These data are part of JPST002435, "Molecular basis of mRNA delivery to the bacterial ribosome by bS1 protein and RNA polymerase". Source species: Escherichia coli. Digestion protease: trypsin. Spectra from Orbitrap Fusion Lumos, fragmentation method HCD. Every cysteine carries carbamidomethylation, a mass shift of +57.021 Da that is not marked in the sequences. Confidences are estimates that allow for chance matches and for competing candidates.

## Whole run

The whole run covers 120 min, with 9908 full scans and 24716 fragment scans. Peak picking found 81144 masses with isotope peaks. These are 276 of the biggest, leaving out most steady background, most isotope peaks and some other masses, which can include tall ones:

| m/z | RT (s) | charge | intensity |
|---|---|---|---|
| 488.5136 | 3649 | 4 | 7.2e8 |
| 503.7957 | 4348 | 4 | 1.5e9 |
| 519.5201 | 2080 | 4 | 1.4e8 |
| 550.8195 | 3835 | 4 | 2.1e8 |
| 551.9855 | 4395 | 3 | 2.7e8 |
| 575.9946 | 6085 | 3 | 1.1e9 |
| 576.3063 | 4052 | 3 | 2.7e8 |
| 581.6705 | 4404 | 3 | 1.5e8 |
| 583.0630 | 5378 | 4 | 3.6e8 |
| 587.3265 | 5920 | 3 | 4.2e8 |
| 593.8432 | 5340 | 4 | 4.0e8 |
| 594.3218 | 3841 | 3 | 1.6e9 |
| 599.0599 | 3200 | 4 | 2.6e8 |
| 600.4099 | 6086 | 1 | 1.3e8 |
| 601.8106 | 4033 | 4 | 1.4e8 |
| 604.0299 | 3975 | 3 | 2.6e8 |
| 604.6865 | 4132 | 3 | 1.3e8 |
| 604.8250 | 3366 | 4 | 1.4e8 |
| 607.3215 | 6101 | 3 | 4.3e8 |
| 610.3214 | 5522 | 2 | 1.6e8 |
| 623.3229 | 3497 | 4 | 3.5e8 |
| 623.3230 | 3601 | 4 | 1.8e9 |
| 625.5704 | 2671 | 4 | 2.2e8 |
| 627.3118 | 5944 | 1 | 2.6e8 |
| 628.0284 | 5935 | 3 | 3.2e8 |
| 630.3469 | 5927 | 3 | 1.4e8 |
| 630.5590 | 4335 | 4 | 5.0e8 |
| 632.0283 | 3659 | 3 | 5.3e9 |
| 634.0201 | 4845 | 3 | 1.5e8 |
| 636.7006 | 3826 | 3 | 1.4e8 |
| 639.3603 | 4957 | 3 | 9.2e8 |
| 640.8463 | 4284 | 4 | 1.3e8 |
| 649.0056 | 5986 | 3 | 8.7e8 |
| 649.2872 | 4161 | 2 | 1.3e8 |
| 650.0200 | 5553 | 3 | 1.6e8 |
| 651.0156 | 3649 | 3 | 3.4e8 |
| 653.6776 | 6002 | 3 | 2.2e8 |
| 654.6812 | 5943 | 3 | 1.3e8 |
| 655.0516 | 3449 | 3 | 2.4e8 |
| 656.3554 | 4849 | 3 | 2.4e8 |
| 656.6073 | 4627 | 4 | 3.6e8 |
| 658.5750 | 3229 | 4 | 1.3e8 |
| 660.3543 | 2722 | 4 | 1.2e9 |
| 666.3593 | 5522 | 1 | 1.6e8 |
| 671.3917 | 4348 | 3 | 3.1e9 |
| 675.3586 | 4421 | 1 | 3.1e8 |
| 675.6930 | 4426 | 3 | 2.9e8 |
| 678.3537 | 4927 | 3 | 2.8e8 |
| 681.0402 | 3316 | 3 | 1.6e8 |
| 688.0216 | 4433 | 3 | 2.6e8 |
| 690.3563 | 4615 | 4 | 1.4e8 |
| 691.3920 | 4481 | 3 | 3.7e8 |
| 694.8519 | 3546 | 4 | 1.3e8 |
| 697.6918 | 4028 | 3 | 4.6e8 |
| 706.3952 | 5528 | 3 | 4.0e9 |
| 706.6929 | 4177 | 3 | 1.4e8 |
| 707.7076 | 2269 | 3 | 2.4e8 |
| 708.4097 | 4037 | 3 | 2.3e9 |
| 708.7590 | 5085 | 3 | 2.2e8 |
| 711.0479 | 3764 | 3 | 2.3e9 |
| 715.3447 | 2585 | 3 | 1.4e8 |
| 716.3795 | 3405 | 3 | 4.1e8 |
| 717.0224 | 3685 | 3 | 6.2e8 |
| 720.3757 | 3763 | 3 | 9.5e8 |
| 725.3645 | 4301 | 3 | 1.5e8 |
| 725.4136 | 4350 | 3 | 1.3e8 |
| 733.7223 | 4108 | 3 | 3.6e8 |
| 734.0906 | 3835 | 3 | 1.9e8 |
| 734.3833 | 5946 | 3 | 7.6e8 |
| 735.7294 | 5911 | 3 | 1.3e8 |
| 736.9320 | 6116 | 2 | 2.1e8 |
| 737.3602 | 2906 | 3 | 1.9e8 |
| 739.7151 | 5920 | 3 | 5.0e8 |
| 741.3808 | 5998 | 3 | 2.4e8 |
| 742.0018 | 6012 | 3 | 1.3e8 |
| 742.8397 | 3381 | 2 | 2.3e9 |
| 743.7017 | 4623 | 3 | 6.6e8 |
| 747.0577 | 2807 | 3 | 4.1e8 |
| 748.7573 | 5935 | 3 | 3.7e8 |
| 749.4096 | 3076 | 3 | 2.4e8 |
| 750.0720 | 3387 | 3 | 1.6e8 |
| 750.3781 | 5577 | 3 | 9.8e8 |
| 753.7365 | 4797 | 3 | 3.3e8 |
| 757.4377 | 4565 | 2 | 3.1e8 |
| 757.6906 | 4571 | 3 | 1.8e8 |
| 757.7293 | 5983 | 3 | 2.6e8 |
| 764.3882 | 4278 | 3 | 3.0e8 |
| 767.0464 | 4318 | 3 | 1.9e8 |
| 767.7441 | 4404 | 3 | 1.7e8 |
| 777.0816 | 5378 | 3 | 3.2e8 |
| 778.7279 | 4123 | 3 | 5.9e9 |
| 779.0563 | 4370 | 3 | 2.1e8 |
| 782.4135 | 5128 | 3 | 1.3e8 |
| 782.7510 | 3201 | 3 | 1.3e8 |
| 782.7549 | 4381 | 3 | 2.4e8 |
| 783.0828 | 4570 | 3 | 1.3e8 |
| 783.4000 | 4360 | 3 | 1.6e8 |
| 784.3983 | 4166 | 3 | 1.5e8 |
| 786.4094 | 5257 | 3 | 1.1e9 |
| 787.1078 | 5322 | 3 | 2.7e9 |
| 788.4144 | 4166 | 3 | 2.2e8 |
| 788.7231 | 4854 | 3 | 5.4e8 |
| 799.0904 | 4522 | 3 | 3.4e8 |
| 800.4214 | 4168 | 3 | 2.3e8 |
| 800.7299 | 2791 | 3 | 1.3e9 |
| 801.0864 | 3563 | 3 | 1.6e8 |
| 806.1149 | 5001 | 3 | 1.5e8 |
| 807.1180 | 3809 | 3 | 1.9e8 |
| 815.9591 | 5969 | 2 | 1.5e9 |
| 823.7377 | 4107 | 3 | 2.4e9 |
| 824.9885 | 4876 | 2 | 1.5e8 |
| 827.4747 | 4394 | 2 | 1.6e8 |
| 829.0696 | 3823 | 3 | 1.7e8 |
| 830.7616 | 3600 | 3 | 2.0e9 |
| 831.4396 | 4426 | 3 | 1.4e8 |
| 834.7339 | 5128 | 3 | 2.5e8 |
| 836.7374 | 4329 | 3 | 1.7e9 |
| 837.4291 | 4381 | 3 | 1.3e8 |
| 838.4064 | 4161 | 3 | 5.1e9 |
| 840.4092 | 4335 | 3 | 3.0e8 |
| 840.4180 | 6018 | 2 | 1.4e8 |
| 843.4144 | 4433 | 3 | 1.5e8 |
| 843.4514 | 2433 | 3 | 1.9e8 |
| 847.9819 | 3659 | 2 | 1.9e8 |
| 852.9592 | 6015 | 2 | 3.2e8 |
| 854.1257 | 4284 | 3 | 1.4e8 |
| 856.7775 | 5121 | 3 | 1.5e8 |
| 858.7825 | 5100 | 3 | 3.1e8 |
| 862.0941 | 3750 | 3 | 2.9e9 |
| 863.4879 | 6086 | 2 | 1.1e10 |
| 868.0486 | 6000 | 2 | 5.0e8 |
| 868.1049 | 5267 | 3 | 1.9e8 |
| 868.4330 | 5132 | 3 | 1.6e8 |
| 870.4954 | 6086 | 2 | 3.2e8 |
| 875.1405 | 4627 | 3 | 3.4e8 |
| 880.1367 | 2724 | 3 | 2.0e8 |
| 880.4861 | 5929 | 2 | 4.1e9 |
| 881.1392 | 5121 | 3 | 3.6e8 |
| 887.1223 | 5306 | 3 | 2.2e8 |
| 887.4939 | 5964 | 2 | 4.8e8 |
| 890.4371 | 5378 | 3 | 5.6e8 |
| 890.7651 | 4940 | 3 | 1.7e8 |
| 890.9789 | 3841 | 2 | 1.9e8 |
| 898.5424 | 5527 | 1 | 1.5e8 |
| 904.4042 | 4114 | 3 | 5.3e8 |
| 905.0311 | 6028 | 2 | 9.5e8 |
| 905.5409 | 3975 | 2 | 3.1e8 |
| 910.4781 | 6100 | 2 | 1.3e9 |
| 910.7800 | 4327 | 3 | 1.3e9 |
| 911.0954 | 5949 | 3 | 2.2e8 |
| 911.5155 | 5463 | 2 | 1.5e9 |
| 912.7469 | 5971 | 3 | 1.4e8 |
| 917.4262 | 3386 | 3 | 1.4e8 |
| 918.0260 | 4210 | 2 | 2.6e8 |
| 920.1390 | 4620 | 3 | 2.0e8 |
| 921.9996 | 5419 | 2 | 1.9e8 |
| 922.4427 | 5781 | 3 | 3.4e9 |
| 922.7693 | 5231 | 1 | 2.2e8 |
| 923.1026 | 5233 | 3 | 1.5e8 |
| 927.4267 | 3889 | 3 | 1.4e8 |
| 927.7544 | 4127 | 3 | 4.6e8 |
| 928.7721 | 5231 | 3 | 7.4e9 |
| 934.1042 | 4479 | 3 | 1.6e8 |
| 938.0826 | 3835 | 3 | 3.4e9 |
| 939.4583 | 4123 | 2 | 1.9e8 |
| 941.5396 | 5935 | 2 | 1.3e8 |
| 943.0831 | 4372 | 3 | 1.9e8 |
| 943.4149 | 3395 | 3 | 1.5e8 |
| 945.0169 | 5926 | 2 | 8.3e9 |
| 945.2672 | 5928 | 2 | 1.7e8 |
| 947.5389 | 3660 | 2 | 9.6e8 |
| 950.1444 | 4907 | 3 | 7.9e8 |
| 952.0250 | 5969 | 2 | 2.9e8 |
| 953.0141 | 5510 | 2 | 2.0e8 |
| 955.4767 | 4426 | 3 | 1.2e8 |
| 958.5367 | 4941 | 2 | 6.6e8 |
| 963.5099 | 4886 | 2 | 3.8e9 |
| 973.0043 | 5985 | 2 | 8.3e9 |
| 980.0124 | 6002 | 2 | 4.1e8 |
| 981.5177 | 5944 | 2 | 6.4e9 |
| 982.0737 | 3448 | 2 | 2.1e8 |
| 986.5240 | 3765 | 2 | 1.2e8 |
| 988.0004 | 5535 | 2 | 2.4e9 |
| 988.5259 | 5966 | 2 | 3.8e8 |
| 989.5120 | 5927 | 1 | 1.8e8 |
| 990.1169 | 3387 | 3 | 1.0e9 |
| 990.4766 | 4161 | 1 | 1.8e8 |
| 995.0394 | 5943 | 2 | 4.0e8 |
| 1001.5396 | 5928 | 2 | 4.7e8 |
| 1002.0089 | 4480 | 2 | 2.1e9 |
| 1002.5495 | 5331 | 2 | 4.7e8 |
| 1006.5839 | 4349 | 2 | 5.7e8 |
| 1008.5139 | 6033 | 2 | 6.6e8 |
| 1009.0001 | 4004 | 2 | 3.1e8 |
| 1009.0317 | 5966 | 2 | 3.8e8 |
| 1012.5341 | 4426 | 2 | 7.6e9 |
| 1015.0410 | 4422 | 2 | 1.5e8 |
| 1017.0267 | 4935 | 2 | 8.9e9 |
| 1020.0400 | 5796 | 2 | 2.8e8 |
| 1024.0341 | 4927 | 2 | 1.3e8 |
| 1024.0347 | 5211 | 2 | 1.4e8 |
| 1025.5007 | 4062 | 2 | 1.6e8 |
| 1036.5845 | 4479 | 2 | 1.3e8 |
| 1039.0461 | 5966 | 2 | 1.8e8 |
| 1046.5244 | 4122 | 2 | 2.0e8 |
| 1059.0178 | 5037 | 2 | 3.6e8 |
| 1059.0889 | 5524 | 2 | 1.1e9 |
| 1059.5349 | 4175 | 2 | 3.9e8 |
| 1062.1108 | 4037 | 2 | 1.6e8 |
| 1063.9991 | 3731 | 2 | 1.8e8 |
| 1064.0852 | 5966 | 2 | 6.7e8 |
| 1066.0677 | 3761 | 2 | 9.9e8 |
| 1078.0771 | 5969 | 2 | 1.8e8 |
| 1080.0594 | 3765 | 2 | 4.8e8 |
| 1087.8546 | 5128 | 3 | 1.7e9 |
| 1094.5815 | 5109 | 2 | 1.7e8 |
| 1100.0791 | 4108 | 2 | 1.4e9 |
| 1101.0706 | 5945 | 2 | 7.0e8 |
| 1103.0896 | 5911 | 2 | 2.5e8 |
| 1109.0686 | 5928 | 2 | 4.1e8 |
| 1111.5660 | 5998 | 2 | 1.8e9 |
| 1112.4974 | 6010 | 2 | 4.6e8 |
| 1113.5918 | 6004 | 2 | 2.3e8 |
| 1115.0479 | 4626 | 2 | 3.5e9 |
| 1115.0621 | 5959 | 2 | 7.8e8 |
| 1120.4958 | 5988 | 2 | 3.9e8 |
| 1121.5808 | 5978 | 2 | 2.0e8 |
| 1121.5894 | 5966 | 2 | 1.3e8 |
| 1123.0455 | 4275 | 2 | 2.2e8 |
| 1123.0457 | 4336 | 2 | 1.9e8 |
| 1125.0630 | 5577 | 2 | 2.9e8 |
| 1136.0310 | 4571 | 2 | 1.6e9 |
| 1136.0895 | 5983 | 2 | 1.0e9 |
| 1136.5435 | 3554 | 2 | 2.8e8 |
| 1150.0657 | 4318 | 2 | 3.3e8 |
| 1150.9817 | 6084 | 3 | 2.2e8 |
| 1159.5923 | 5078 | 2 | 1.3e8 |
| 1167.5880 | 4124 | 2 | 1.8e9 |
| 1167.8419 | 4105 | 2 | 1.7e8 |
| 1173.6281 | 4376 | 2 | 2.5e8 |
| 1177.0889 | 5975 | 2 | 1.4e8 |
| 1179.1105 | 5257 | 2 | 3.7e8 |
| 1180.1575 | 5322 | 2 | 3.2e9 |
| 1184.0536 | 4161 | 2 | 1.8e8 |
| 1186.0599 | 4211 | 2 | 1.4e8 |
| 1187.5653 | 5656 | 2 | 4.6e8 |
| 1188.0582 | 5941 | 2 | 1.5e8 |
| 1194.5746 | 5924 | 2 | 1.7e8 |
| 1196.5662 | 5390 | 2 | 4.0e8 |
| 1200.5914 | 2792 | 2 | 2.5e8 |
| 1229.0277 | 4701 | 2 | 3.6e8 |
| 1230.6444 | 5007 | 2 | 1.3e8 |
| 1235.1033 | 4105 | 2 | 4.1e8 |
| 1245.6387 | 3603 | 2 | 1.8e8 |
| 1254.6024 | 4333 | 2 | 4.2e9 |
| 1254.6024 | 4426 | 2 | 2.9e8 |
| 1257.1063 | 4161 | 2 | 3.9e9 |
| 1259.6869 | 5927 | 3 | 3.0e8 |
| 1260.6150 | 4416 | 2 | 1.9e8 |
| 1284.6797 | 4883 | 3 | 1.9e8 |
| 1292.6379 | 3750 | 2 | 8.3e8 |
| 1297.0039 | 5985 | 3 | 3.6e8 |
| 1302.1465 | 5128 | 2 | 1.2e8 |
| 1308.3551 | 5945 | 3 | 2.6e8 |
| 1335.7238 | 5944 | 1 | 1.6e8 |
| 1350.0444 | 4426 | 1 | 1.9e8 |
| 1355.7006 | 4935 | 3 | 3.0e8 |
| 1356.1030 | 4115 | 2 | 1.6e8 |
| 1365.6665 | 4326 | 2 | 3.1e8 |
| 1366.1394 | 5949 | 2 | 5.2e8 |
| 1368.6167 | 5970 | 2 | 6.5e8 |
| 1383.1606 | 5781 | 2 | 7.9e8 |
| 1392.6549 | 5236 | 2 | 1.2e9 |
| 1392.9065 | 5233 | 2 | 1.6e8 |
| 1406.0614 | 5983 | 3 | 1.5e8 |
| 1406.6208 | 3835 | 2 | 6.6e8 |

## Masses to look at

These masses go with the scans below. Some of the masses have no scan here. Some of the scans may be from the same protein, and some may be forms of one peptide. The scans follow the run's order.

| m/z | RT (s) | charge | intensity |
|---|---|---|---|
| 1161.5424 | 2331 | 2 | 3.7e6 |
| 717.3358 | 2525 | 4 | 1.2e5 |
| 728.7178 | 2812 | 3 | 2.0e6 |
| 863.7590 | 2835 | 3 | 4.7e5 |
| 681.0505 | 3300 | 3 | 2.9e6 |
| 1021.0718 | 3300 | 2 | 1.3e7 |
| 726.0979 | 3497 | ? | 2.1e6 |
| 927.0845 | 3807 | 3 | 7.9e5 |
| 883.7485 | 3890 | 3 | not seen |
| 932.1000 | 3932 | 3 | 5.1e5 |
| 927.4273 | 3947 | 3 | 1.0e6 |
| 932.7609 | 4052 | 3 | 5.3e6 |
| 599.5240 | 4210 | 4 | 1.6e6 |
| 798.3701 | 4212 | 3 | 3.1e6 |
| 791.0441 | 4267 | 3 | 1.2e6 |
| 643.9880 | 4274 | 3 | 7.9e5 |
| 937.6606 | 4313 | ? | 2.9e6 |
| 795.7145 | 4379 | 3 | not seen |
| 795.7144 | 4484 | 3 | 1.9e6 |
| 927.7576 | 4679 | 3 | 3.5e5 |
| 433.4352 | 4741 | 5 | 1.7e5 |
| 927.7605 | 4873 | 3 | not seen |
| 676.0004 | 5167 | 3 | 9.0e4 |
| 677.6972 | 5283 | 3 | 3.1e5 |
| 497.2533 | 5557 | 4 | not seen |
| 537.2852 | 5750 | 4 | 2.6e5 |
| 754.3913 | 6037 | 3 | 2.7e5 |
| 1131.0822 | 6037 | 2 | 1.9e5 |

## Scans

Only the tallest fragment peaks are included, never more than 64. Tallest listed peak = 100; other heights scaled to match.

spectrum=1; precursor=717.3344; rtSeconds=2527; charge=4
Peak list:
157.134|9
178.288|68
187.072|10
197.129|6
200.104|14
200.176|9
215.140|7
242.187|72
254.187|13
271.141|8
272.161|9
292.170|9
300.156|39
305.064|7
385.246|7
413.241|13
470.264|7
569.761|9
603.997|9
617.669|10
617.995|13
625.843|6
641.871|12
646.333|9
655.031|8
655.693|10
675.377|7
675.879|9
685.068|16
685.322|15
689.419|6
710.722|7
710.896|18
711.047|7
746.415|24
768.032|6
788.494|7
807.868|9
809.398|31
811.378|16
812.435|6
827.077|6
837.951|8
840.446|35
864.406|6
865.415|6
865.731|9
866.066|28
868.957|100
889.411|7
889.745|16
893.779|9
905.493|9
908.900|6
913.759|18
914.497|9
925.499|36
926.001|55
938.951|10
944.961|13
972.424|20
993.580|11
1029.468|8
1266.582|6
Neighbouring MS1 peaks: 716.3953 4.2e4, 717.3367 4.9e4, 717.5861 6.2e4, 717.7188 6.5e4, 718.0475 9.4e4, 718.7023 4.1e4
Ion assignments: y5 = 646.333, y6 = 809.398, y10 = 1266.582, y13^2 = 807.868, y14^2 = 864.406, y20^3 = 811.378, y21^3 = 865.731, y22^3 = 889.411, y23^4 = 685.068, b3 = 200.104, b4 = 271.141, b11^2 = 569.761, b18^2 = 972.424, y23^4+i = 685.322, y21^3+i = 866.066, y22^3+i = 889.745
Proposed peptide: GAAAYMEHAHVLGQYDNDIYAQYHK via the M+1 peak
Match confidence: 0.90

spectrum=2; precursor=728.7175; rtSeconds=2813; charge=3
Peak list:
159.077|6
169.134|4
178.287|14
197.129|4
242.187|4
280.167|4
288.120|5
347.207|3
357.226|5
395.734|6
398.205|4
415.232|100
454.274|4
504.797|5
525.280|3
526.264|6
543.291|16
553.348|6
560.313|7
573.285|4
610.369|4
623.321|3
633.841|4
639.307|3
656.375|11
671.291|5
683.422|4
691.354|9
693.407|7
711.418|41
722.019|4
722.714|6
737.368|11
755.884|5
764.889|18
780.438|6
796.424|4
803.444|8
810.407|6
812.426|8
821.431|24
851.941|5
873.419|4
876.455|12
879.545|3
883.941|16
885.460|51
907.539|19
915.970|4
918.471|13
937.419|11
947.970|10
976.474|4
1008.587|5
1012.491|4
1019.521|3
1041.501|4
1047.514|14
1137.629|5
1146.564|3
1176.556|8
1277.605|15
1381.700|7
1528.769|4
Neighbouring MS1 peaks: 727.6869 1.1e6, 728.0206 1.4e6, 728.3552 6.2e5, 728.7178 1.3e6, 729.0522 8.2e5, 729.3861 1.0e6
Ion assignments: y4 = 415.232, y5 = 543.291, y6 = 656.375, y7 = 803.444, y8 = 918.471, y9 = 1047.514, y10 = 1176.556, y11 = 1277.605, y11^2 = 639.307, y13^2 = 737.368, b3 = 357.226, b4 = 454.274, b5 = 553.348, b6 = 610.369, b7 = 711.418, b9 = 907.539, b10 = 1008.587, b10^2 = 504.797, b11 = 1137.629, b12^2 = 633.841, b13 = 1381.700, b13^2 = 691.354, b14 = 1528.769, b14^2 = 764.889, b15^2 = 821.431, b16^2 = 885.460, b19^2 = 1019.521, y4-17 = 398.205, y5-17 = 526.264, b7-18 = 693.407, b7-18^2 = 347.207, b8-18^2 = 395.734, b11-18^2 = 560.313, b14-18^2 = 755.884, b15-18^2 = 812.426, b16-18^2 = 876.455, a7 = 683.422, a9 = 879.545, p-18^3 = 722.714, internal-GT = 159.077, internal-PV-28 = 169.134, internal-PV = 197.129, internal-PVTEED = 671.291
Proposed peptide: RVTPVGTPVTEEDFLQPGNK
Match confidence: 0.99

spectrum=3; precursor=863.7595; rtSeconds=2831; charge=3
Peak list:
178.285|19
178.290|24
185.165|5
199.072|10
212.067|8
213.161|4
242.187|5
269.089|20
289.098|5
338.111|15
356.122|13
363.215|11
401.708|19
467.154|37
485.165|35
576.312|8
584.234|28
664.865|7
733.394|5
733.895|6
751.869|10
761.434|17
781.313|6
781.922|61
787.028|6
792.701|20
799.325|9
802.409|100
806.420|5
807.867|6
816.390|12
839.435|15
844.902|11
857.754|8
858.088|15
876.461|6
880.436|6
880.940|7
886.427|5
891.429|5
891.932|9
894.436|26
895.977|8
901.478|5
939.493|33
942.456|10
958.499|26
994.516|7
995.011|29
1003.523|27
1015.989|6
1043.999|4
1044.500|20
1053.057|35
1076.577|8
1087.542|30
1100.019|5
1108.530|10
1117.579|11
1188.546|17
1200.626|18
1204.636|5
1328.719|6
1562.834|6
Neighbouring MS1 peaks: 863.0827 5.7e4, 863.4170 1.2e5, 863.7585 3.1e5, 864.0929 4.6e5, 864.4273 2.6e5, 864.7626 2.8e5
Ion assignments: y5 = 576.312, y7 = 802.409, y7^2 = 401.708, y8 = 901.478, y9 = 958.499, y10 = 1087.542, y11 = 1200.626, y12 = 1328.719, y12^2 = 664.865, y13^2 = 733.394, y14 = 1562.834, y14^2 = 781.922, y15^2 = 839.435, y16^2 = 895.977, y17^2 = 939.493, y18^2 = 1003.523, y19^2 = 1053.057, y20^2 = 1117.579, b2 = 212.067, b3 = 269.089, b4 = 356.122, b5 = 485.165, b6 = 584.234, b8 = 799.325, b14^2 = 751.869, b15^2 = 816.390, b16^2 = 844.902, b17^2 = 894.436, y18-18^2 = 994.516, y18-17^2 = 995.011, b4-18 = 338.111, b5-18 = 467.154, b8-18 = 781.313, p-18^3 = 857.754, p-17^3 = 858.088, internal-KI = 242.187, internal-PHK = 363.215, y13^2+i = 733.895
Proposed peptide: N[Ammonia-loss]NGSEVQSLDPHKIEGVPESNISR
Match confidence: 0.35
Next best: NN[Ammonia-loss]GSEVQSLDPHKIEGVPESNISR 0.35; something unlisted 0.30
The fragments leave the site open.

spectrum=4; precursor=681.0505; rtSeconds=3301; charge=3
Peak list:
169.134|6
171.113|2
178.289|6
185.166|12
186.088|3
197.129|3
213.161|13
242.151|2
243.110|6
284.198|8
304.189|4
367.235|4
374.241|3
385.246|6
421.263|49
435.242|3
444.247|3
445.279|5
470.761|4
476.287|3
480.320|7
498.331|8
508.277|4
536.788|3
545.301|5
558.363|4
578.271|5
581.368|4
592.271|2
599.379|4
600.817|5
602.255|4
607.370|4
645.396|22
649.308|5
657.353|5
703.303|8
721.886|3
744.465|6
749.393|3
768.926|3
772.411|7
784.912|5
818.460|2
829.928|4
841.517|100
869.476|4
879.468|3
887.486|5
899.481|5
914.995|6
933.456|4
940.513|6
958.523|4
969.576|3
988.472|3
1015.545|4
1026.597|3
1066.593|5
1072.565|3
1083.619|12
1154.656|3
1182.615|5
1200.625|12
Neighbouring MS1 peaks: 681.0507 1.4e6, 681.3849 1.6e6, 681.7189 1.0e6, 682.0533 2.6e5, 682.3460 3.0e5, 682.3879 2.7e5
Ion assignments: y3 = 374.241, y4 = 445.279, y5 = 558.363, y6 = 645.396, y7 = 744.465, y8 = 841.517, y8^2 = 421.263, y9 = 969.576, y10 = 1026.597, y11 = 1083.619, y12 = 1154.656, y15^2 = 721.886, y16^2 = 772.411, y19^2 = 914.995, b2 = 213.161, b3 = 284.198, b4 = 385.246, b5 = 498.331, b6 = 599.379, b9 = 887.486, b10 = 958.523, b11 = 1015.545, b12 = 1072.565, b13 = 1200.625, y9-18^2 = 476.287, y11-17 = 1066.593, b4-18 = 367.235, b5-18 = 480.320, b6-18 = 581.368, b9-18 = 869.476, b10-18 = 940.513, b13-18 = 1182.615, a2 = 185.166, internal-PV-28 = 169.134, internal-VA = 171.113, internal-GQ = 186.088, internal-PV = 197.129, internal-GGQ = 243.110
Proposed peptide: IVATITSNSAGGQPVSLANLK
Match confidence: 0.99

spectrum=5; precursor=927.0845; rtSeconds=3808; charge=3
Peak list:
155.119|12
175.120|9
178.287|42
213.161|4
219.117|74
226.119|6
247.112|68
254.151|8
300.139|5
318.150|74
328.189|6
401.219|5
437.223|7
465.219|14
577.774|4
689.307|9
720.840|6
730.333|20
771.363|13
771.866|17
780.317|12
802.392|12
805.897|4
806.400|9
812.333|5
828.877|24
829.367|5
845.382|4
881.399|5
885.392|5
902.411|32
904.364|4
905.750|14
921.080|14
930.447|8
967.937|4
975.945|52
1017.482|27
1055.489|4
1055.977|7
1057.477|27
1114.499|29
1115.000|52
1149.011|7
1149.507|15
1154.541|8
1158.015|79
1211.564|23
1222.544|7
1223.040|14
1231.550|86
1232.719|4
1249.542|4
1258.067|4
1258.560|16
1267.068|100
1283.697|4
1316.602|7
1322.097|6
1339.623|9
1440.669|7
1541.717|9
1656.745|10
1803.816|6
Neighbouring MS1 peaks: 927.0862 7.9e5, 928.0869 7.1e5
Ion assignments: y1 = 175.120, y6 = 689.307, y7 = 802.392, y8 = 930.447, y9 = 1017.482, y10 = 1154.541, y10^2 = 577.774, y11 = 1211.564, y12 = 1339.623, y13 = 1440.669, y13^2 = 720.840, y14 = 1541.717, y14^2 = 771.363, y15 = 1656.745, y15^2 = 828.877, y16 = 1803.816, y16^2 = 902.411, y17^2 = 975.945, y18^2 = 1057.477, y19^2 = 1114.499, y20^2 = 1158.015, y21^2 = 1231.550, y22^2 = 1267.068, y23^2 = 1316.602, b2 = 247.112, b3 = 318.150, b4 = 465.219, y20-18^2 = 1149.011, y20-17^2 = 1149.507, y21-18^2 = 1222.544, y21-17^2 = 1223.040, y22-18^2 = 1258.067, y22-17^2 = 1258.560, b3-64 = 254.151, b3-18 = 300.139, b4-64 = 401.219, b7-17 = 812.333, a2 = 219.117, a4 = 437.223, p-64^3 = 905.750, p-18^3 = 921.080, y14^2+i = 771.866, y19^2+i = 1115.000
Proposed peptide: M[Oxidation]VAFSNYFFDTTQGHSQIN[Ammonia-loss]GCTVR
Match confidence: 0.70
Next best: something unlisted 0.30

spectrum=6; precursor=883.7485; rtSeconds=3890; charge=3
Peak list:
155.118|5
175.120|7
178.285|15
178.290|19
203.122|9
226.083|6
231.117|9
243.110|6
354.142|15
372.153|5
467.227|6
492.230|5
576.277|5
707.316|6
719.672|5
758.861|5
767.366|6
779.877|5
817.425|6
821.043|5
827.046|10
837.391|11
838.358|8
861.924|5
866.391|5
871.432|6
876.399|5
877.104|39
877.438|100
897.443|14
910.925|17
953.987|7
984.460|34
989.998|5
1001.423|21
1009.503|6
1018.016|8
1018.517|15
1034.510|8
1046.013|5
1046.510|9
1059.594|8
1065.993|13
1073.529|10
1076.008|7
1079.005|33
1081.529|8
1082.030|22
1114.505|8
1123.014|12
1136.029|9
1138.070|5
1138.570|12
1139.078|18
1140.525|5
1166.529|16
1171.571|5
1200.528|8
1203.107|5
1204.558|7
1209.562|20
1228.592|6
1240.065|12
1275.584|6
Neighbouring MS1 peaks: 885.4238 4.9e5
Ion assignments: y1 = 175.120, y9 = 1034.510, y10 = 1171.571, y11 = 1228.592, y14^2 = 779.877, y15^2 = 837.391, y16^2 = 910.925, y17^2 = 984.460, y18^2 = 1065.993, y19^2 = 1123.014, y20^2 = 1166.529, y21^2 = 1240.065, y21^3 = 827.046, y22^2 = 1275.584, y19-17^2 = 1114.505
Proposed peptide: VAFSNYFFDTTQGHSQINGCTVR
Match confidence: 0.99

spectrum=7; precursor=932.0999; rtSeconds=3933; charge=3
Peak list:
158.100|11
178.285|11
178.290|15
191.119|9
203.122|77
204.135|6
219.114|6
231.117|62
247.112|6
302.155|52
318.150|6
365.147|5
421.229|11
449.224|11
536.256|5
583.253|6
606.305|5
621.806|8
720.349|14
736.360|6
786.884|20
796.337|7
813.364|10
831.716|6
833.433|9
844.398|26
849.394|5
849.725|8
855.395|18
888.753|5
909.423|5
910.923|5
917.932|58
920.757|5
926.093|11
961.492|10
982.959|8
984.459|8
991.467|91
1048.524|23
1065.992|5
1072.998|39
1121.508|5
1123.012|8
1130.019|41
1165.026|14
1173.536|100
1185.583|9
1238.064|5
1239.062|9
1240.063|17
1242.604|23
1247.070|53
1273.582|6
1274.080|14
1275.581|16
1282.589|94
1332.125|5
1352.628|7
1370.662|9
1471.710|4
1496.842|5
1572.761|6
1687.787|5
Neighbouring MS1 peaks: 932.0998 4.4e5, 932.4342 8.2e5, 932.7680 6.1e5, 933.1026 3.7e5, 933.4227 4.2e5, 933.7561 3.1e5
Ion assignments: y5 = 606.305, y6 = 720.349, y7 = 833.433, y8 = 961.492, y9 = 1048.524, y10 = 1185.583, y11 = 1242.604, y11^2 = 621.806, y12 = 1370.662, y13 = 1471.710, y13^2 = 736.360, y14 = 1572.761, y14^2 = 786.884, y15 = 1687.787, y15^2 = 844.398, y16^2 = 917.932, y17^2 = 991.467, y18^2 = 1072.998, y19^2 = 1130.019, y20^2 = 1173.536, y21^2 = 1247.070, y21^3 = 831.716, y22^2 = 1282.589, y22^3 = 855.395, y23^2 = 1332.125, b2 = 231.117, b3 = 302.155, b4 = 449.224, b5 = 536.256, b7 = 813.364, y16-17^2 = 909.423, y17-17^2 = 982.959, y19-17^2 = 1121.508, y20-17^2 = 1165.026, y21-18^2 = 1238.064, y22-18^2 = 1273.582, y22-17^2 = 1274.080, b7-17 = 796.337, a2 = 203.122, a4 = 421.229, p-18^3 = 926.093, internal-AF-28 = 191.119, internal-AF = 219.114, internal-SNY = 365.147
Proposed peptide: MVAFSNYFFDTTQGHSQINGCTVR[Methyl]
Match confidence: 0.85
Next best: something unlisted 0.15

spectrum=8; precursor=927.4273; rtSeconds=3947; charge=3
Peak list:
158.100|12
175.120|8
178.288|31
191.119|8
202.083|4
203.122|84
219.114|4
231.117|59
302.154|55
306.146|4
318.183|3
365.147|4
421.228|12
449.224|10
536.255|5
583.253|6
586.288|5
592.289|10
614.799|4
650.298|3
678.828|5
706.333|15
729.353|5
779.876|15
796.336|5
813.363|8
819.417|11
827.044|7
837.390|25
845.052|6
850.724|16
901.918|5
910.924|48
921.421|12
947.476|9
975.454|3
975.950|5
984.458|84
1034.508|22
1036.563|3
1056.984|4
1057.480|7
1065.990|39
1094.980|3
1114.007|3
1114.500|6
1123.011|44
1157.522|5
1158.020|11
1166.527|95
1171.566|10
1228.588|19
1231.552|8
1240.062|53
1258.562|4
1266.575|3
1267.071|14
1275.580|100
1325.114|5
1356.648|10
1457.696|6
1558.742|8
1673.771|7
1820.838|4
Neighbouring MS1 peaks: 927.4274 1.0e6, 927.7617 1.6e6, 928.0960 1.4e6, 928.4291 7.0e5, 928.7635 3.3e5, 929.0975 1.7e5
Relative to scan 7, this peptide measures about 14.02 Da lighter. Recurring here: that scan's b2, b3, b4, b5 and b7. Moved by the same mass: scan 7's y5 to 592.289, y6 to 706.333, y7 to 819.417, y8 to 947.476, y9 to 1034.508.
Ion assignments: y1 = 175.120, y5 = 592.289, y6 = 706.333, y7 = 819.417, y8 = 947.476, y9 = 1034.508, y10 = 1171.566, y10^2 = 586.288, y11 = 1228.588, y11^2 = 614.799, y12 = 1356.648, y12^2 = 678.828, y13 = 1457.696, y13^2 = 729.353, y14 = 1558.742, y14^2 = 779.876, y15 = 1673.771, y15^2 = 837.390, y16 = 1820.838, y16^2 = 910.924, y17^2 = 984.458, y18^2 = 1065.990, y19^2 = 1123.011, y20^2 = 1166.527, y21^2 = 1240.062, y21^3 = 827.044, y22^2 = 1275.580, y22^3 = 850.724, y23^2 = 1325.114, b2 = 231.117, b3 = 302.154, b4 = 449.224, b5 = 536.255, b6 = 650.298, b7 = 813.363, y16-18^2 = 901.918, y17-18^2 = 975.454, y17-17^2 = 975.950, y18-18^2 = 1056.984, y18-17^2 = 1057.480, y19-18^2 = 1114.007, y20-18^2 = 1157.522, y20-17^2 = 1158.020, y21-17^2 = 1231.552, y22-18^2 = 1266.575, y22-17^2 = 1267.071, b7-17 = 796.336, b20-18^2 = 1114.500, a2 = 203.122, a4 = 421.228, p-18^3 = 921.421, internal-AF-28 = 191.119, internal-SN = 202.083, internal-AF = 219.114, internal-AFS = 306.146, internal-VAF = 318.183, internal-SNY = 365.147
Proposed peptide: MVAFSNYFFDTTQGHSQINGCTVR
Match confidence: 0.99

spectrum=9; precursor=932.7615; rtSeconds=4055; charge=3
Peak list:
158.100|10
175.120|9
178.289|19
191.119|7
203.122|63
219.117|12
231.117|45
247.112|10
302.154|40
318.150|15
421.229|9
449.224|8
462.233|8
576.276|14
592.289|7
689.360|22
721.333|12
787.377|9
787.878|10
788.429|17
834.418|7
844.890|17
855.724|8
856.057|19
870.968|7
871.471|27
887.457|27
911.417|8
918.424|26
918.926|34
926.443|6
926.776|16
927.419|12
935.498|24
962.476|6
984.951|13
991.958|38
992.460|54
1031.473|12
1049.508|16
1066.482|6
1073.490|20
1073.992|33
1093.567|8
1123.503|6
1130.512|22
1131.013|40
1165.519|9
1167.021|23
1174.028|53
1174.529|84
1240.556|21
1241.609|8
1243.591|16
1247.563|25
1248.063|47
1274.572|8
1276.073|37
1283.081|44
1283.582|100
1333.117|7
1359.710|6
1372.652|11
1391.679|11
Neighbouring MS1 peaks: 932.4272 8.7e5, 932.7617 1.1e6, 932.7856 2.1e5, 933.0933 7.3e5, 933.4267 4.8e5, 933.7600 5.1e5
Relative to scan 8, the neutral mass is about 16.00 Da heavier. Shared peaks include that scan's b2, b3, b4, y1 and y5. Shifted by that mass, divided by the ion's charge: scan 8's y12 to 1372.652, y14^2 to 787.878, y16^2 to 918.926, y17^2 to 992.460, y18^2 to 1073.992.
Ion assignments: y1 = 175.120, y5 = 592.289, y12 = 1372.652, y14^2 = 787.878, y16^2 = 918.926, y17^2 = 992.460, y18^2 = 1073.992, y19^2 = 1131.013, y20^2 = 1174.529, y21^2 = 1248.063, y22^2 = 1283.582, y22^3 = 856.057, y23^2 = 1333.117, b2 = 231.117, b3 = 302.154, b4 = 449.224, y20-18^2 = 1165.519, y22-18^2 = 1274.572, a2 = 203.122, a4 = 421.229
Proposed peptide: MVAFSNYFFDTTQGH[Oxidation]SQINGCTVR
Match confidence: 0.65
Next best: something unlisted 0.35

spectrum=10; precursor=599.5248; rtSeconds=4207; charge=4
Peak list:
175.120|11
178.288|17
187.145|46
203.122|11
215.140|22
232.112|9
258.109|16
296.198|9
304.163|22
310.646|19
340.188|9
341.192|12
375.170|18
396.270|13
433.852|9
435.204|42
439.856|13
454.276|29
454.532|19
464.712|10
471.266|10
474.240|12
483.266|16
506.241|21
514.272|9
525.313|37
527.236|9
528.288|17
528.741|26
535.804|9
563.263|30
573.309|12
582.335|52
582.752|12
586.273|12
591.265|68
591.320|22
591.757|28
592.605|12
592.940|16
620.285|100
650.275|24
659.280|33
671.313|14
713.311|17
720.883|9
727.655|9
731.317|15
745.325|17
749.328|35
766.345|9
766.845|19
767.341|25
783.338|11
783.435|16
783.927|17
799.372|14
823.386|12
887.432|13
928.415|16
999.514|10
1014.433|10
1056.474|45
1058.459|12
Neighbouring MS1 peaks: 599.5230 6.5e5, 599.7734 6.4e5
Ion assignments: no assignments
Proposed peptide: no confident match

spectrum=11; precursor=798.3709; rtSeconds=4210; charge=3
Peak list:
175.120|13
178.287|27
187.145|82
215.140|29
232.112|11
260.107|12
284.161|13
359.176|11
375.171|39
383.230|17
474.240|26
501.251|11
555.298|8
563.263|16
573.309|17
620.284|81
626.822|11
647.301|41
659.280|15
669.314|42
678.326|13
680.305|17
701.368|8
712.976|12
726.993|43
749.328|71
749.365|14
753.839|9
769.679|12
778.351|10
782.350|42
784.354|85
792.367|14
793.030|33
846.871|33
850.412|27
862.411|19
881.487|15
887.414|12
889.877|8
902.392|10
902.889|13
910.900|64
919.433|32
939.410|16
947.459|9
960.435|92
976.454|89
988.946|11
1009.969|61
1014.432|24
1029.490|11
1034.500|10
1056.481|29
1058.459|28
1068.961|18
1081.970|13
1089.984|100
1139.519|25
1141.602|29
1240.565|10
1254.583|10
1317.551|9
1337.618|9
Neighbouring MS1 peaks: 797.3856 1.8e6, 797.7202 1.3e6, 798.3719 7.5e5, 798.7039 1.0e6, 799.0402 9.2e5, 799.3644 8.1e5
Ion assignments: no assignments
Proposed peptide: no peptide assigned

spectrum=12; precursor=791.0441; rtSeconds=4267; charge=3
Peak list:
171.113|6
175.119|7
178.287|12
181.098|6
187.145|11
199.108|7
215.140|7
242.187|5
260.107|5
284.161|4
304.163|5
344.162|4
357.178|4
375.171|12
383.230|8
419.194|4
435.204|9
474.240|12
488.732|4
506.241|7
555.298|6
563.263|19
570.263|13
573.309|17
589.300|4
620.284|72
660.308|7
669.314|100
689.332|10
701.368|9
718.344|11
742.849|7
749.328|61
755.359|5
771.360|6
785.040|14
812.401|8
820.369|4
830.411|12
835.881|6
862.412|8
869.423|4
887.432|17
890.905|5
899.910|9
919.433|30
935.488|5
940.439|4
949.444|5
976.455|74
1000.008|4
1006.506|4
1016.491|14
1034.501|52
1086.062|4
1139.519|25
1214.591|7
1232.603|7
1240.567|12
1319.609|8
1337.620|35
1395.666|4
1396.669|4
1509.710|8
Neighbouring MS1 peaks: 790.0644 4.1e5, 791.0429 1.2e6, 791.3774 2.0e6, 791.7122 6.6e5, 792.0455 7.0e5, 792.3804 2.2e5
Ion assignments: y1 = 175.119, y2 = 304.163, y3 = 435.204, y4 = 506.241, y5 = 563.263, y6 = 620.284, y7 = 749.328, y8 = 862.412, y9 = 919.433, y10 = 976.455, y10^2 = 488.732, y11 = 1139.519, y11^2 = 570.263, y12 = 1240.567, y13 = 1337.620, y13^2 = 669.314, y14^2 = 742.849, y15^2 = 771.360, y16^2 = 835.881, y17^2 = 899.910, y18^2 = 949.444, b2 = 215.140, b3 = 375.171, b4 = 474.240, b5 = 573.309, b6 = 701.368, b7 = 830.411, b8 = 887.432, b9 = 1034.501, b11 = 1232.603, b12 = 1395.666, b14 = 1509.710, y13-18 = 1319.609, y13-18^2 = 660.308, y17-18^2 = 890.905, y18-18^2 = 940.439, b5-18 = 555.298, b7-18 = 812.401, b8-18 = 869.423, b9-18 = 1016.491, b11-18 = 1214.591, a2 = 187.145, a9 = 1006.506, p-18^3 = 785.040, internal-GL = 171.113, internal-PT-18 = 181.098, internal-PT = 199.108, internal-CV = 260.107, internal-VQE = 357.178, internal-PTYG = 419.194, internal-PTYGGL = 589.300, b12+i = 1396.669
Proposed peptide: TLCVVQEGFPTYGGLEGGAMER
Match confidence: 0.99

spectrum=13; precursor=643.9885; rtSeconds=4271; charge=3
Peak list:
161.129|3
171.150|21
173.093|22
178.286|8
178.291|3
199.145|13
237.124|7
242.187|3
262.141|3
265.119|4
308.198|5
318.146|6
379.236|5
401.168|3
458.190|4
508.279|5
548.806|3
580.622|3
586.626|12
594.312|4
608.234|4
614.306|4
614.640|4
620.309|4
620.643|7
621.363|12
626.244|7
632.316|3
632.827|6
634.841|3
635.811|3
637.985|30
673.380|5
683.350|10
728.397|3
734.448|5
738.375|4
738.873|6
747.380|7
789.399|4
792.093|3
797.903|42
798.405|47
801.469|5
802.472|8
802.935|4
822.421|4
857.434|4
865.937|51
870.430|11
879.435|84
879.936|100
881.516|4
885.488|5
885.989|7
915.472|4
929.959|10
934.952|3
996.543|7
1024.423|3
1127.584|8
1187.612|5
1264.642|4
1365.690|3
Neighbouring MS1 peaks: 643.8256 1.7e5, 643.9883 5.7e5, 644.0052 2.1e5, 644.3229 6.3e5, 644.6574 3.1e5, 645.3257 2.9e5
Ion assignments: no assignments
Proposed peptide: no peptide assigned

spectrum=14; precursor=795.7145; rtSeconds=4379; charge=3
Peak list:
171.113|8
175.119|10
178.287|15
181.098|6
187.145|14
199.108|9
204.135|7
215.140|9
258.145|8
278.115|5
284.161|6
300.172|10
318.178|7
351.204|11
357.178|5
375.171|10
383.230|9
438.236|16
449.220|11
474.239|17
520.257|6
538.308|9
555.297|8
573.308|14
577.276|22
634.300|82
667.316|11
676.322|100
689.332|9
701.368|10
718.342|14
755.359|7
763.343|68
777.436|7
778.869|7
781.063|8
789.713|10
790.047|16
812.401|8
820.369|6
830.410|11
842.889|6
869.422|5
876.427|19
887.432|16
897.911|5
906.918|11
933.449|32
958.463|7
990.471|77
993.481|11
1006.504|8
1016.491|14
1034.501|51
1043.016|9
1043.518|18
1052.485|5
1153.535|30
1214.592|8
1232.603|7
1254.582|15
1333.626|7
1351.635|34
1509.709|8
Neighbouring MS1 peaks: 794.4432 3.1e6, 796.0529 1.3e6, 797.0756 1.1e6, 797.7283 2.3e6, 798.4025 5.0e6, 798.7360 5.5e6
Compared with scan 12, the neutral mass is about 14.01 Da heavier. The peaks in common include scan 12's b5, b6, b7, b8, b9, b11, b14 and y1. Moved by the same mass: that scan's y2 to 318.178, y3 to 449.220, y4 to 520.257, y5 to 577.276, y6 to 634.300.
Ion assignments: y1 = 175.119, y2 = 318.178, y3 = 449.220, y4 = 520.257, y5 = 577.276, y6 = 634.300, y7 = 763.343, y8 = 876.427, y9 = 933.449, y10 = 990.471, y11 = 1153.535, y12 = 1254.582, y13 = 1351.635, y13^2 = 676.322, y16^2 = 842.889, y17^2 = 906.918, b2 = 215.140, b3 = 375.171, b4 = 474.239, b5 = 573.308, b6 = 701.368, b7 = 830.410, b8 = 887.432, b9 = 1034.501, b11 = 1232.603, b14 = 1509.709, y13-18 = 1333.626, y13-18^2 = 667.316, y17-18^2 = 897.911, b5-18 = 555.297, b7-18 = 812.401, b8-18 = 869.422, b9-18 = 1016.491, b11-18 = 1214.592, a2 = 187.145, a9 = 1006.504, p-18^3 = 789.713, internal-GL = 171.113, internal-PT-18 = 181.098, internal-PT = 199.108, internal-YGG = 278.115, internal-VQE = 357.178, p-18^3+i = 790.047
Proposed peptide: TLCVVQEGFPTYGGLEGGAME[Methyl]R
Match confidence: 0.90

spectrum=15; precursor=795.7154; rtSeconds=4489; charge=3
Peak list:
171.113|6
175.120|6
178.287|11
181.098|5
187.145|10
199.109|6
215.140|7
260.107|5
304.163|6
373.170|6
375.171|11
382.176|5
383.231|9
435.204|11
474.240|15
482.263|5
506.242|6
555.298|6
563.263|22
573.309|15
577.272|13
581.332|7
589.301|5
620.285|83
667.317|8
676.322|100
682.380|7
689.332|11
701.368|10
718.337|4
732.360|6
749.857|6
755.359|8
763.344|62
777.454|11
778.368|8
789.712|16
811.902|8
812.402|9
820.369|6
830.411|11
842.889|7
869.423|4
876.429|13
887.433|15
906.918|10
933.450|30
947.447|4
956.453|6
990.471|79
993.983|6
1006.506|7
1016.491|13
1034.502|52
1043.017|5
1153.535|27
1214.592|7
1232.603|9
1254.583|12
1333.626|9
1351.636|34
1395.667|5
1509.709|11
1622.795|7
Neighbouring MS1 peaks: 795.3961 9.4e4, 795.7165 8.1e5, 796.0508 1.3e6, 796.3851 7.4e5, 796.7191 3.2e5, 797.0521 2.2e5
The same precursor as scan 14, but 2 min later. A modification may sit on another residue here, which would move the fragments between the two sites. Shared peaks include scan 14's y9, y10, y11, y12, y13, y13^2, y16^2 and y17^2.
Ion assignments: y1 = 175.120, y2 = 304.163, y3 = 435.204, y4 = 506.242, y5 = 563.263, y6 = 620.285, y7 = 763.344, y7^2 = 382.176, y8 = 876.429, y9 = 933.450, y10 = 990.471, y11 = 1153.535, y11^2 = 577.272, y12 = 1254.583, y13 = 1351.636, y13^2 = 676.322, y14^2 = 749.857, y15^2 = 778.368, y16^2 = 842.889, y17^2 = 906.918, y18^2 = 956.453, b2 = 215.140, b3 = 375.171, b4 = 474.240, b5 = 573.309, b6 = 701.368, b7 = 830.411, b8 = 887.433, b9 = 1034.502, b11 = 1232.603, b12 = 1395.667, b14 = 1509.709, b15 = 1622.795, y7-18^2 = 373.170, y13-18 = 1333.626, y13-18^2 = 667.317, y18-18^2 = 947.447, b5-18 = 555.298, b7-18 = 812.402, b8-18 = 869.423, b9-18 = 1016.491, b11-18 = 1214.592, a2 = 187.145, a9 = 1006.506, p-18^3 = 789.712, internal-GL = 171.113, internal-PT-18 = 181.098, internal-PT = 199.109, internal-CV = 260.107, internal-PTYGGL = 589.301
Proposed peptide: TLCVVQEGFPTYGGLE[Methyl]GGAMER
Match confidence: 0.90

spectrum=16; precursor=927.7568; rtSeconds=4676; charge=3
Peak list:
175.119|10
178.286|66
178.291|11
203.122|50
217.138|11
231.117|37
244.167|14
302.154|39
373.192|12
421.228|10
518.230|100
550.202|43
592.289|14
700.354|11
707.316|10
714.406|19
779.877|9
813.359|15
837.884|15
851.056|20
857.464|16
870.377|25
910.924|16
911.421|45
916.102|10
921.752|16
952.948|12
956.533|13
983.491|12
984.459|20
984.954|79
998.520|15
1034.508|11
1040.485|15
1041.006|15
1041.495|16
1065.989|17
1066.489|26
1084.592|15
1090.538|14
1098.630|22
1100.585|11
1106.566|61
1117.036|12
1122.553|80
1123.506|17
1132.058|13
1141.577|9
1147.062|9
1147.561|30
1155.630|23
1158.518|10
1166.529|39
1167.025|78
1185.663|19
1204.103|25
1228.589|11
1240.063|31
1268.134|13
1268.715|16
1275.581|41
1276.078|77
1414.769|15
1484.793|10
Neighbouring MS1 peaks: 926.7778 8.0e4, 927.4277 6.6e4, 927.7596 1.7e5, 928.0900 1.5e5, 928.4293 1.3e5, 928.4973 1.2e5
Ion assignments: y1 = 175.119, y5 = 592.289, y9 = 1034.508, y11 = 1228.589, y14^2 = 779.877, y16^2 = 910.924, y17^2 = 984.459, y18^2 = 1065.989, y20^2 = 1166.529, y21^2 = 1240.063, y22^2 = 1275.581, b2 = 231.117, b3 = 302.154, b7 = 813.359, b20^2 = 1123.506, a2 = 203.122, p-17^3 = 921.752, y16^2+i = 911.421, y17^2+i = 984.954, y18^2+i = 1066.489, y20^2+i = 1167.025, y22^2+i = 1276.078
Proposed peptide: MVAFSNYFFDTTQGHSQINGCTVR via the M+1 peak
Match confidence: 0.35
Next best: MVAFSNYFFDTTQ[Deamidated]GHSQINGCTVR 0.20; MVAFSNYFFDTTQGHSQIN[Deamidated]GCTVR 0.15; MVAFSN[Deamidated]YFFDTTQGHSQINGCTVR 0.15; something unlisted 0.15

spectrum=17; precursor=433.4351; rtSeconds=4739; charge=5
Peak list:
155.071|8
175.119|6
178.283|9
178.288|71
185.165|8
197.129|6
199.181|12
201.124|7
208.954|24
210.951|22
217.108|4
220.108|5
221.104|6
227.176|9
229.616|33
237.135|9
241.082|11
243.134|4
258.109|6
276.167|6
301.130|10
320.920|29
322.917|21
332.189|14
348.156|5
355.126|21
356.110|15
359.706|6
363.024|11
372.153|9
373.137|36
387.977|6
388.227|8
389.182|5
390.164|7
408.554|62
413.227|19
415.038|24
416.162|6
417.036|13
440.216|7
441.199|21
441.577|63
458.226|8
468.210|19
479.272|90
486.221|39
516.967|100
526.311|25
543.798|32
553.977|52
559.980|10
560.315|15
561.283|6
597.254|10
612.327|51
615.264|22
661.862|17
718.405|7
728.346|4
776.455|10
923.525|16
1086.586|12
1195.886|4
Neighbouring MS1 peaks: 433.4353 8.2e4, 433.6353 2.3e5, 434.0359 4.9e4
Ion assignments: y1 = 175.119, y2 = 276.167, y3 = 413.227, y4 = 526.311, y5^2 = 332.189, y6 = 776.455, y7 = 923.525, y8 = 1086.586, y8^2 = 543.798, y9^2 = 612.327, y9^3 = 408.554, y10^2 = 661.862, y10^3 = 441.577, y11^2 = 718.405, y11^3 = 479.272, y12^3 = 516.967, y13^3 = 559.980, b2 = 258.109, b3 = 373.137, b4 = 486.221, b5 = 615.264, b6 = 728.346, b2-17 = 241.082, b3-18 = 355.126, b3-17 = 356.110, b4-18 = 468.210, b5-18 = 597.254, a4 = 458.226, internal-LL-28 = 199.181, internal-LL = 227.176, internal-VH = 237.135, internal-IE = 243.134, internal-HY = 301.130, internal-HYFL = 561.283, y13^3+i = 560.315
Proposed peptide: QEDIELLVHYFLHLHTR
Match confidence: 0.99

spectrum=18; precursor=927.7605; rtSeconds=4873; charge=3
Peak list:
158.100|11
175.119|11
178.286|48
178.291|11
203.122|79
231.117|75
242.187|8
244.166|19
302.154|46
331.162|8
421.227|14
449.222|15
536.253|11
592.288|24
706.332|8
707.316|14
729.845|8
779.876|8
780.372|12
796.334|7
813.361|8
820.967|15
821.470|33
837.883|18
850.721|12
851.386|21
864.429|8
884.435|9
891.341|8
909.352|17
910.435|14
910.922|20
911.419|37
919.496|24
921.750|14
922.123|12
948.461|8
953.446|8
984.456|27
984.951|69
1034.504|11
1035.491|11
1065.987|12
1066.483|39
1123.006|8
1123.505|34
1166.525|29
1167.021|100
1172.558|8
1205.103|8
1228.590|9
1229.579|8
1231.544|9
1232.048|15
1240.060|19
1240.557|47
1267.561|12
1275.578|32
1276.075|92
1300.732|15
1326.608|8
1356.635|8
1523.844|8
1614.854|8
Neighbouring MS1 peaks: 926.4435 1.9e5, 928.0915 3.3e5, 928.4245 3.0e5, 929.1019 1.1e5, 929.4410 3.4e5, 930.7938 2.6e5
Compared with scan 8, the neutral mass is about 1.00 Da heavier. The peaks in common include that scan's b2, b3, b4, b5, b7, y1 and y5. Shifted by that mass: that scan's y6 to 707.316, y8 to 948.461, y9 to 1035.491, y10 to 1172.558, y11 to 1229.579.
Ion assignments: y1 = 175.119, y5 = 592.288, y6 = 707.316, y8 = 948.461, y9 = 1035.491, y10 = 1172.558, y11 = 1229.579, y13^2 = 729.845, y14^2 = 780.372, y15^2 = 837.883, y16^2 = 911.419, y17^2 = 984.951, y18^2 = 1066.483, y19^2 = 1123.505, y20^2 = 1167.021, y21^2 = 1240.557, y22^2 = 1276.075, b2 = 231.117, b3 = 302.154, b4 = 449.222, b5 = 536.253, b7 = 813.361, y21-18^2 = 1231.544, y21-17^2 = 1232.048, y22-17^2 = 1267.561, b7-17 = 796.334, a2 = 203.122, a4 = 421.227, p-18^3 = 921.750, internal-TTQ = 331.162
Proposed peptide: MVAFSNYFFDTTQGHSQIN[Deamidated]GCTVR
Match confidence: 0.85
Next best: something unlisted 0.15

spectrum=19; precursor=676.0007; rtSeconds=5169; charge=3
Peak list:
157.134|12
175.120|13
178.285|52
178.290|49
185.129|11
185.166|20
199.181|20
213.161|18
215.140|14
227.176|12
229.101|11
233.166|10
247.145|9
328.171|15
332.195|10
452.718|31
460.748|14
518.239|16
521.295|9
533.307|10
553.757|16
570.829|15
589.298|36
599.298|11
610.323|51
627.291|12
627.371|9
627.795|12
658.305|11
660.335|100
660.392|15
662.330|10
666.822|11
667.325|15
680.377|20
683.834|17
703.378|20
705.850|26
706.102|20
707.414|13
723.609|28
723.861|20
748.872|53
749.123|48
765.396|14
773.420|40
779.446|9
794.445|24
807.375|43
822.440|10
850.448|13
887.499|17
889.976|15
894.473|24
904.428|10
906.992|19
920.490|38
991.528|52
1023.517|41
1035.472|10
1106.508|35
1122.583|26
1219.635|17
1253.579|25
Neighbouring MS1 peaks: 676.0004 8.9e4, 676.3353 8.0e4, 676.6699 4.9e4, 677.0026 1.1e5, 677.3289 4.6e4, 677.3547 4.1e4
Ion assignments: y4 = 332.195, y6 = 589.298, y7 = 660.335, y8 = 773.420, y9 = 920.490, y9^2 = 460.748, y10 = 991.528, b2 = 227.176, b6 = 807.375, b7 = 904.428, b8 = 1035.472, b9 = 1106.508, b10 = 1253.579, a2 = 199.181
Proposed peptide: LLYE[Methyl]CNPMAFLAEQAGGK
Match confidence: 0.85
Next best: something unlisted 0.15

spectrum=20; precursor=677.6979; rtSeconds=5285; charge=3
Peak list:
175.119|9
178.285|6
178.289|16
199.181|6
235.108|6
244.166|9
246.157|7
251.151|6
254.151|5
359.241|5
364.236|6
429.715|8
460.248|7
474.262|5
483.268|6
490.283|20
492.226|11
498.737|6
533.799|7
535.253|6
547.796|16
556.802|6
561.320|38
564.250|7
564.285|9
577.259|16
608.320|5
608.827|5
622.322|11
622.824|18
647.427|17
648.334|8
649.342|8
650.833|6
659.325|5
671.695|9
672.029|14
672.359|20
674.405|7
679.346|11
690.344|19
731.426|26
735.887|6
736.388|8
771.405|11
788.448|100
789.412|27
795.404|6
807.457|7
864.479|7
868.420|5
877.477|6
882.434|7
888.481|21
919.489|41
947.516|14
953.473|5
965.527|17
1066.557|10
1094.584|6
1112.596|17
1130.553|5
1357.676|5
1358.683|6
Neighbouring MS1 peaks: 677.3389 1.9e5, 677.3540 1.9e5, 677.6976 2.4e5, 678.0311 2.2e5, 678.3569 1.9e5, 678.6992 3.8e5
Ion assignments: y1 = 175.119, y2 = 246.157, y3 = 359.241, y4 = 490.283, y5 = 561.320, y6 = 674.405, y7 = 731.426, y8 = 788.448, y9 = 919.489, y9^2 = 460.248, y10 = 1066.557, b2 = 251.151, b3 = 364.236, b6 = 647.427, b7 = 807.457, b8 = 864.479, b9 = 965.527, b9^2 = 483.268, b10 = 1112.596, b10^2 = 556.802, b11^2 = 622.322, b12^2 = 650.833, b13 = 1357.676, b13^2 = 679.346, b14^2 = 735.887, b15^2 = 771.405, b9-18 = 947.516, b9-18^2 = 474.262, b10-18 = 1094.584, b10-18^2 = 547.796, p-18^3 = 671.695, p-18^3+i = 672.029, p-18^3+2i = 672.359, b14^2+i = 736.388, b13+i = 1358.683
Proposed peptide: IHILGICGTFMGGLAMLAR
Match confidence: 0.99

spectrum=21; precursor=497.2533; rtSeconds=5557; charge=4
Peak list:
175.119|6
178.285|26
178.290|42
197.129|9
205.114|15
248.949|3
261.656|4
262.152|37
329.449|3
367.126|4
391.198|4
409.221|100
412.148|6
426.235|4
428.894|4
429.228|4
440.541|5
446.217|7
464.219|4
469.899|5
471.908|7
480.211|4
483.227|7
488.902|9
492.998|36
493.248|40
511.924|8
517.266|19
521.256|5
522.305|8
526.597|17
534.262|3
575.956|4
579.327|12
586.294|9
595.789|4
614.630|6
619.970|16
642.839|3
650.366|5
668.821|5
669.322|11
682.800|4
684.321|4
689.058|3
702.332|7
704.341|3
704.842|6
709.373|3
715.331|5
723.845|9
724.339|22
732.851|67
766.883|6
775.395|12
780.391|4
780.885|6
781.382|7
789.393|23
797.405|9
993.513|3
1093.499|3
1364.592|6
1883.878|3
Ion assignments: y1 = 175.119, y3 = 409.221, y3^2 = 205.114, y4 = 522.305, y4^2 = 261.656, p-17^4 = 492.998, p-17^4+i = 493.248
Proposed peptide: LAVGLYDGM[Oxidation]NLDWLAYR
Match confidence: 0.60
Next best: something unlisted 0.40

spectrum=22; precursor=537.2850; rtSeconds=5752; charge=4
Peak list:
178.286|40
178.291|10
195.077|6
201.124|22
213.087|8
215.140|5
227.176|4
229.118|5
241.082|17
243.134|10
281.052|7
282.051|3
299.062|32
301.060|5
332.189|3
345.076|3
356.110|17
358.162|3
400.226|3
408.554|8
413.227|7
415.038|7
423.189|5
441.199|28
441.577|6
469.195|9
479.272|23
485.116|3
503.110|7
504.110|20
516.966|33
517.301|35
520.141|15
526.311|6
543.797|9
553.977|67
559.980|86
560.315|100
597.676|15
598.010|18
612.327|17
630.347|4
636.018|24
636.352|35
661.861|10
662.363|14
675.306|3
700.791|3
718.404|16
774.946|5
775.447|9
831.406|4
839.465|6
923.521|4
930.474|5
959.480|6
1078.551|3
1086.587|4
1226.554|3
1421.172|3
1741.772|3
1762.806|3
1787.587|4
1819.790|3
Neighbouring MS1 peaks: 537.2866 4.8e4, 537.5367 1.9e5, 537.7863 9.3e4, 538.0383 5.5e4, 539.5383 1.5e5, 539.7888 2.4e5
Against scan 17, the neutral mass is about 17.03 Da lighter. Shared peaks include scan 17's y9^2, y9^3, y10^2, y10^3, y11^2, y11^3, y12^3 and y13^3. Shifted by that mass: that scan's b2 to 241.082, b3 to 356.110, b4 to 469.195.
Ion assignments: y3 = 413.227, y4 = 526.311, y5^2 = 332.189, y7 = 923.521, y8 = 1086.587, y8^2 = 543.797, y9^2 = 612.327, y9^3 = 408.554, y10^2 = 661.861, y10^3 = 441.577, y11^2 = 718.404, y11^3 = 479.272, y12^2 = 774.946, y12^3 = 516.966, y13^2 = 839.465, y13^3 = 559.980, y14^3 = 597.676, y15^3 = 636.018, b2 = 241.082, b3 = 356.110, b4 = 469.195, a2 = 213.087, a4 = 441.199, internal-EDI = 358.162, y12^3+i = 517.301, y13^3+i = 560.315, y14^3+i = 598.010, y15^3+i = 636.352, y10^2+i = 662.363, y12^2+i = 775.447
Proposed peptide: [Gln->pyro-Glu]-QEDIELLVHYFLHLHTR
Match confidence: 0.99

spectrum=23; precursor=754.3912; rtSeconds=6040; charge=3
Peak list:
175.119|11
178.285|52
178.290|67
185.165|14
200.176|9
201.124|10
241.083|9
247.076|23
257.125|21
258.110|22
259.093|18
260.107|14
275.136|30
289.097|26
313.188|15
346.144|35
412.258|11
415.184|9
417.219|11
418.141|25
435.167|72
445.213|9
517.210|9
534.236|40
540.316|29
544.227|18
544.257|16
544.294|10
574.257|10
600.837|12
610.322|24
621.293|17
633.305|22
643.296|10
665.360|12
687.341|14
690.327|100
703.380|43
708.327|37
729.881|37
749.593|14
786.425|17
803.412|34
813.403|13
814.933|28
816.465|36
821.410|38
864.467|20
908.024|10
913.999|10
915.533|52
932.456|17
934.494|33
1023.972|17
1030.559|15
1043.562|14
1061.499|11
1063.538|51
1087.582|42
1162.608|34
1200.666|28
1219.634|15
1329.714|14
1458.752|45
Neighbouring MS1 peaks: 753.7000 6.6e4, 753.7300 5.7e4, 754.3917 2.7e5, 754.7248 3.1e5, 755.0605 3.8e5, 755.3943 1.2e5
Ion assignments: y2 = 275.136, y3 = 435.167, y4 = 534.236, y5 = 633.305, y6 = 690.327, y7 = 803.412, y8 = 932.456, y9 = 1061.499, b3 = 313.188, b4 = 412.258, b5 = 540.316, b6 = 703.380, b7 = 816.465, b8 = 915.533, b9 = 1030.559, b10 = 1087.582, b11 = 1200.666, b12 = 1329.714, b13 = 1458.752, y2-18 = 257.125, y2-17 = 258.110, y3-17 = 418.141, y4-17 = 517.210, internal-EE-18 = 241.083, internal-EE = 259.093, internal-VC = 260.107, internal-CQ = 289.097, internal-DGLE = 415.184
Proposed peptide: IAQVQYLVDGLEEIGVVCQQ
Match confidence: 0.99

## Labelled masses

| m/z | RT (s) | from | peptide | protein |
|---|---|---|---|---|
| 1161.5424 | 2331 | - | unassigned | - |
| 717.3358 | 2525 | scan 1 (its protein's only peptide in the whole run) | GAAAYMEHAHVLGQYDNDIYAQYHK via the M+1 peak | hcp (rests on one peptide) |
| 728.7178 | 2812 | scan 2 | RVTPVGTPVTEEDFLQPGNK | fbp |
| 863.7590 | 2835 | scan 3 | N[Ammonia-loss]NGSEVQSLDPHKIEGVPESNISR (only a guess) | oppA, if the peptide is right |
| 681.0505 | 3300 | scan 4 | IVATITSNSAGGQPVSLANLK | tnaA |
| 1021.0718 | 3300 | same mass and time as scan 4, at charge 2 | IVATITSNSAGGQPVSLANLK | tnaA |
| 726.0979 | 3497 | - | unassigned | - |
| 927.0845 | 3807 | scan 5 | M[Oxidation]VAFSNYFFDTTQGHSQIN[Ammonia-loss]GCTVR (uncertain) | tnaA, if the peptide is right |
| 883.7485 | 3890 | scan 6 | VAFSNYFFDTTQGHSQINGCTVR | tnaA |
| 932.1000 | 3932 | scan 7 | MVAFSNYFFDTTQGHSQINGCTVR[Methyl] | tnaA |
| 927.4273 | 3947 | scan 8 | MVAFSNYFFDTTQGHSQINGCTVR | tnaA |
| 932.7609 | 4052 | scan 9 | MVAFSNYFFDTTQGH[Oxidation]SQINGCTVR (uncertain) | tnaA, if the peptide is right |
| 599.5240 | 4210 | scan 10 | unassigned | - |
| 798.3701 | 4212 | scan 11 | unassigned | - |
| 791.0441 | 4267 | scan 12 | TLCVVQEGFPTYGGLEGGAMER | tnaA |
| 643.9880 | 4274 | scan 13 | unassigned | - |
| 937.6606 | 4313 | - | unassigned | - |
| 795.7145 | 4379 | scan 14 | TLCVVQEGFPTYGGLEGGAME[Methyl]R | tnaA |
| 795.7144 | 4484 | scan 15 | TLCVVQEGFPTYGGLE[Methyl]GGAMER | tnaA |
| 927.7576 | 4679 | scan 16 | MVAFSNYFFDTTQGHSQINGCTVR via the M+1 peak (modification uncertain) | tnaA |
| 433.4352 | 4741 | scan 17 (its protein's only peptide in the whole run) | QEDIELLVHYFLHLHTR | uacR (rests on one peptide) |
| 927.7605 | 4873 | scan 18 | MVAFSNYFFDTTQGHSQIN[Deamidated]GCTVR | tnaA |
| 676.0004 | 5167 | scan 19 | LLYE[Methyl]CNPMAFLAEQAGGK | fbp |
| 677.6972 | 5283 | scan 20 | IHILGICGTFMGGLAMLAR | mpl |
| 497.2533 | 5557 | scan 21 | LAVGLYDGM[Oxidation]NLDWLAYR (uncertain) | tnaA, if the peptide is right |
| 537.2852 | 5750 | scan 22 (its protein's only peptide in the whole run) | [Gln->pyro-Glu]-QEDIELLVHYFLHLHTR | uacR (rests on one peptide) |
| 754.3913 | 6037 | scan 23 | IAQVQYLVDGLEEIGVVCQQ | tnaA |
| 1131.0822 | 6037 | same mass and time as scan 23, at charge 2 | IAQVQYLVDGLEEIGVVCQQ | tnaA |

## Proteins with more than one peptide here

- Scans 2 and 19: 2 peptides of Fructose-1,6-bisphosphatase class 1 (fbp, Q8XCF0). These scans cover residues 133-152 and 272-289 of its 332 residues.
- Scans 4, 6, 7, 8, 12, 14, 15, 16, 18 and 23: 5 peptides of Tryptophanase (tnaA, Q8XB34). These scans cover residues 128-151, 191-211, 296-317 and 335-354 of its 471 residues. Scans 5, 9 and 21 may belong here too.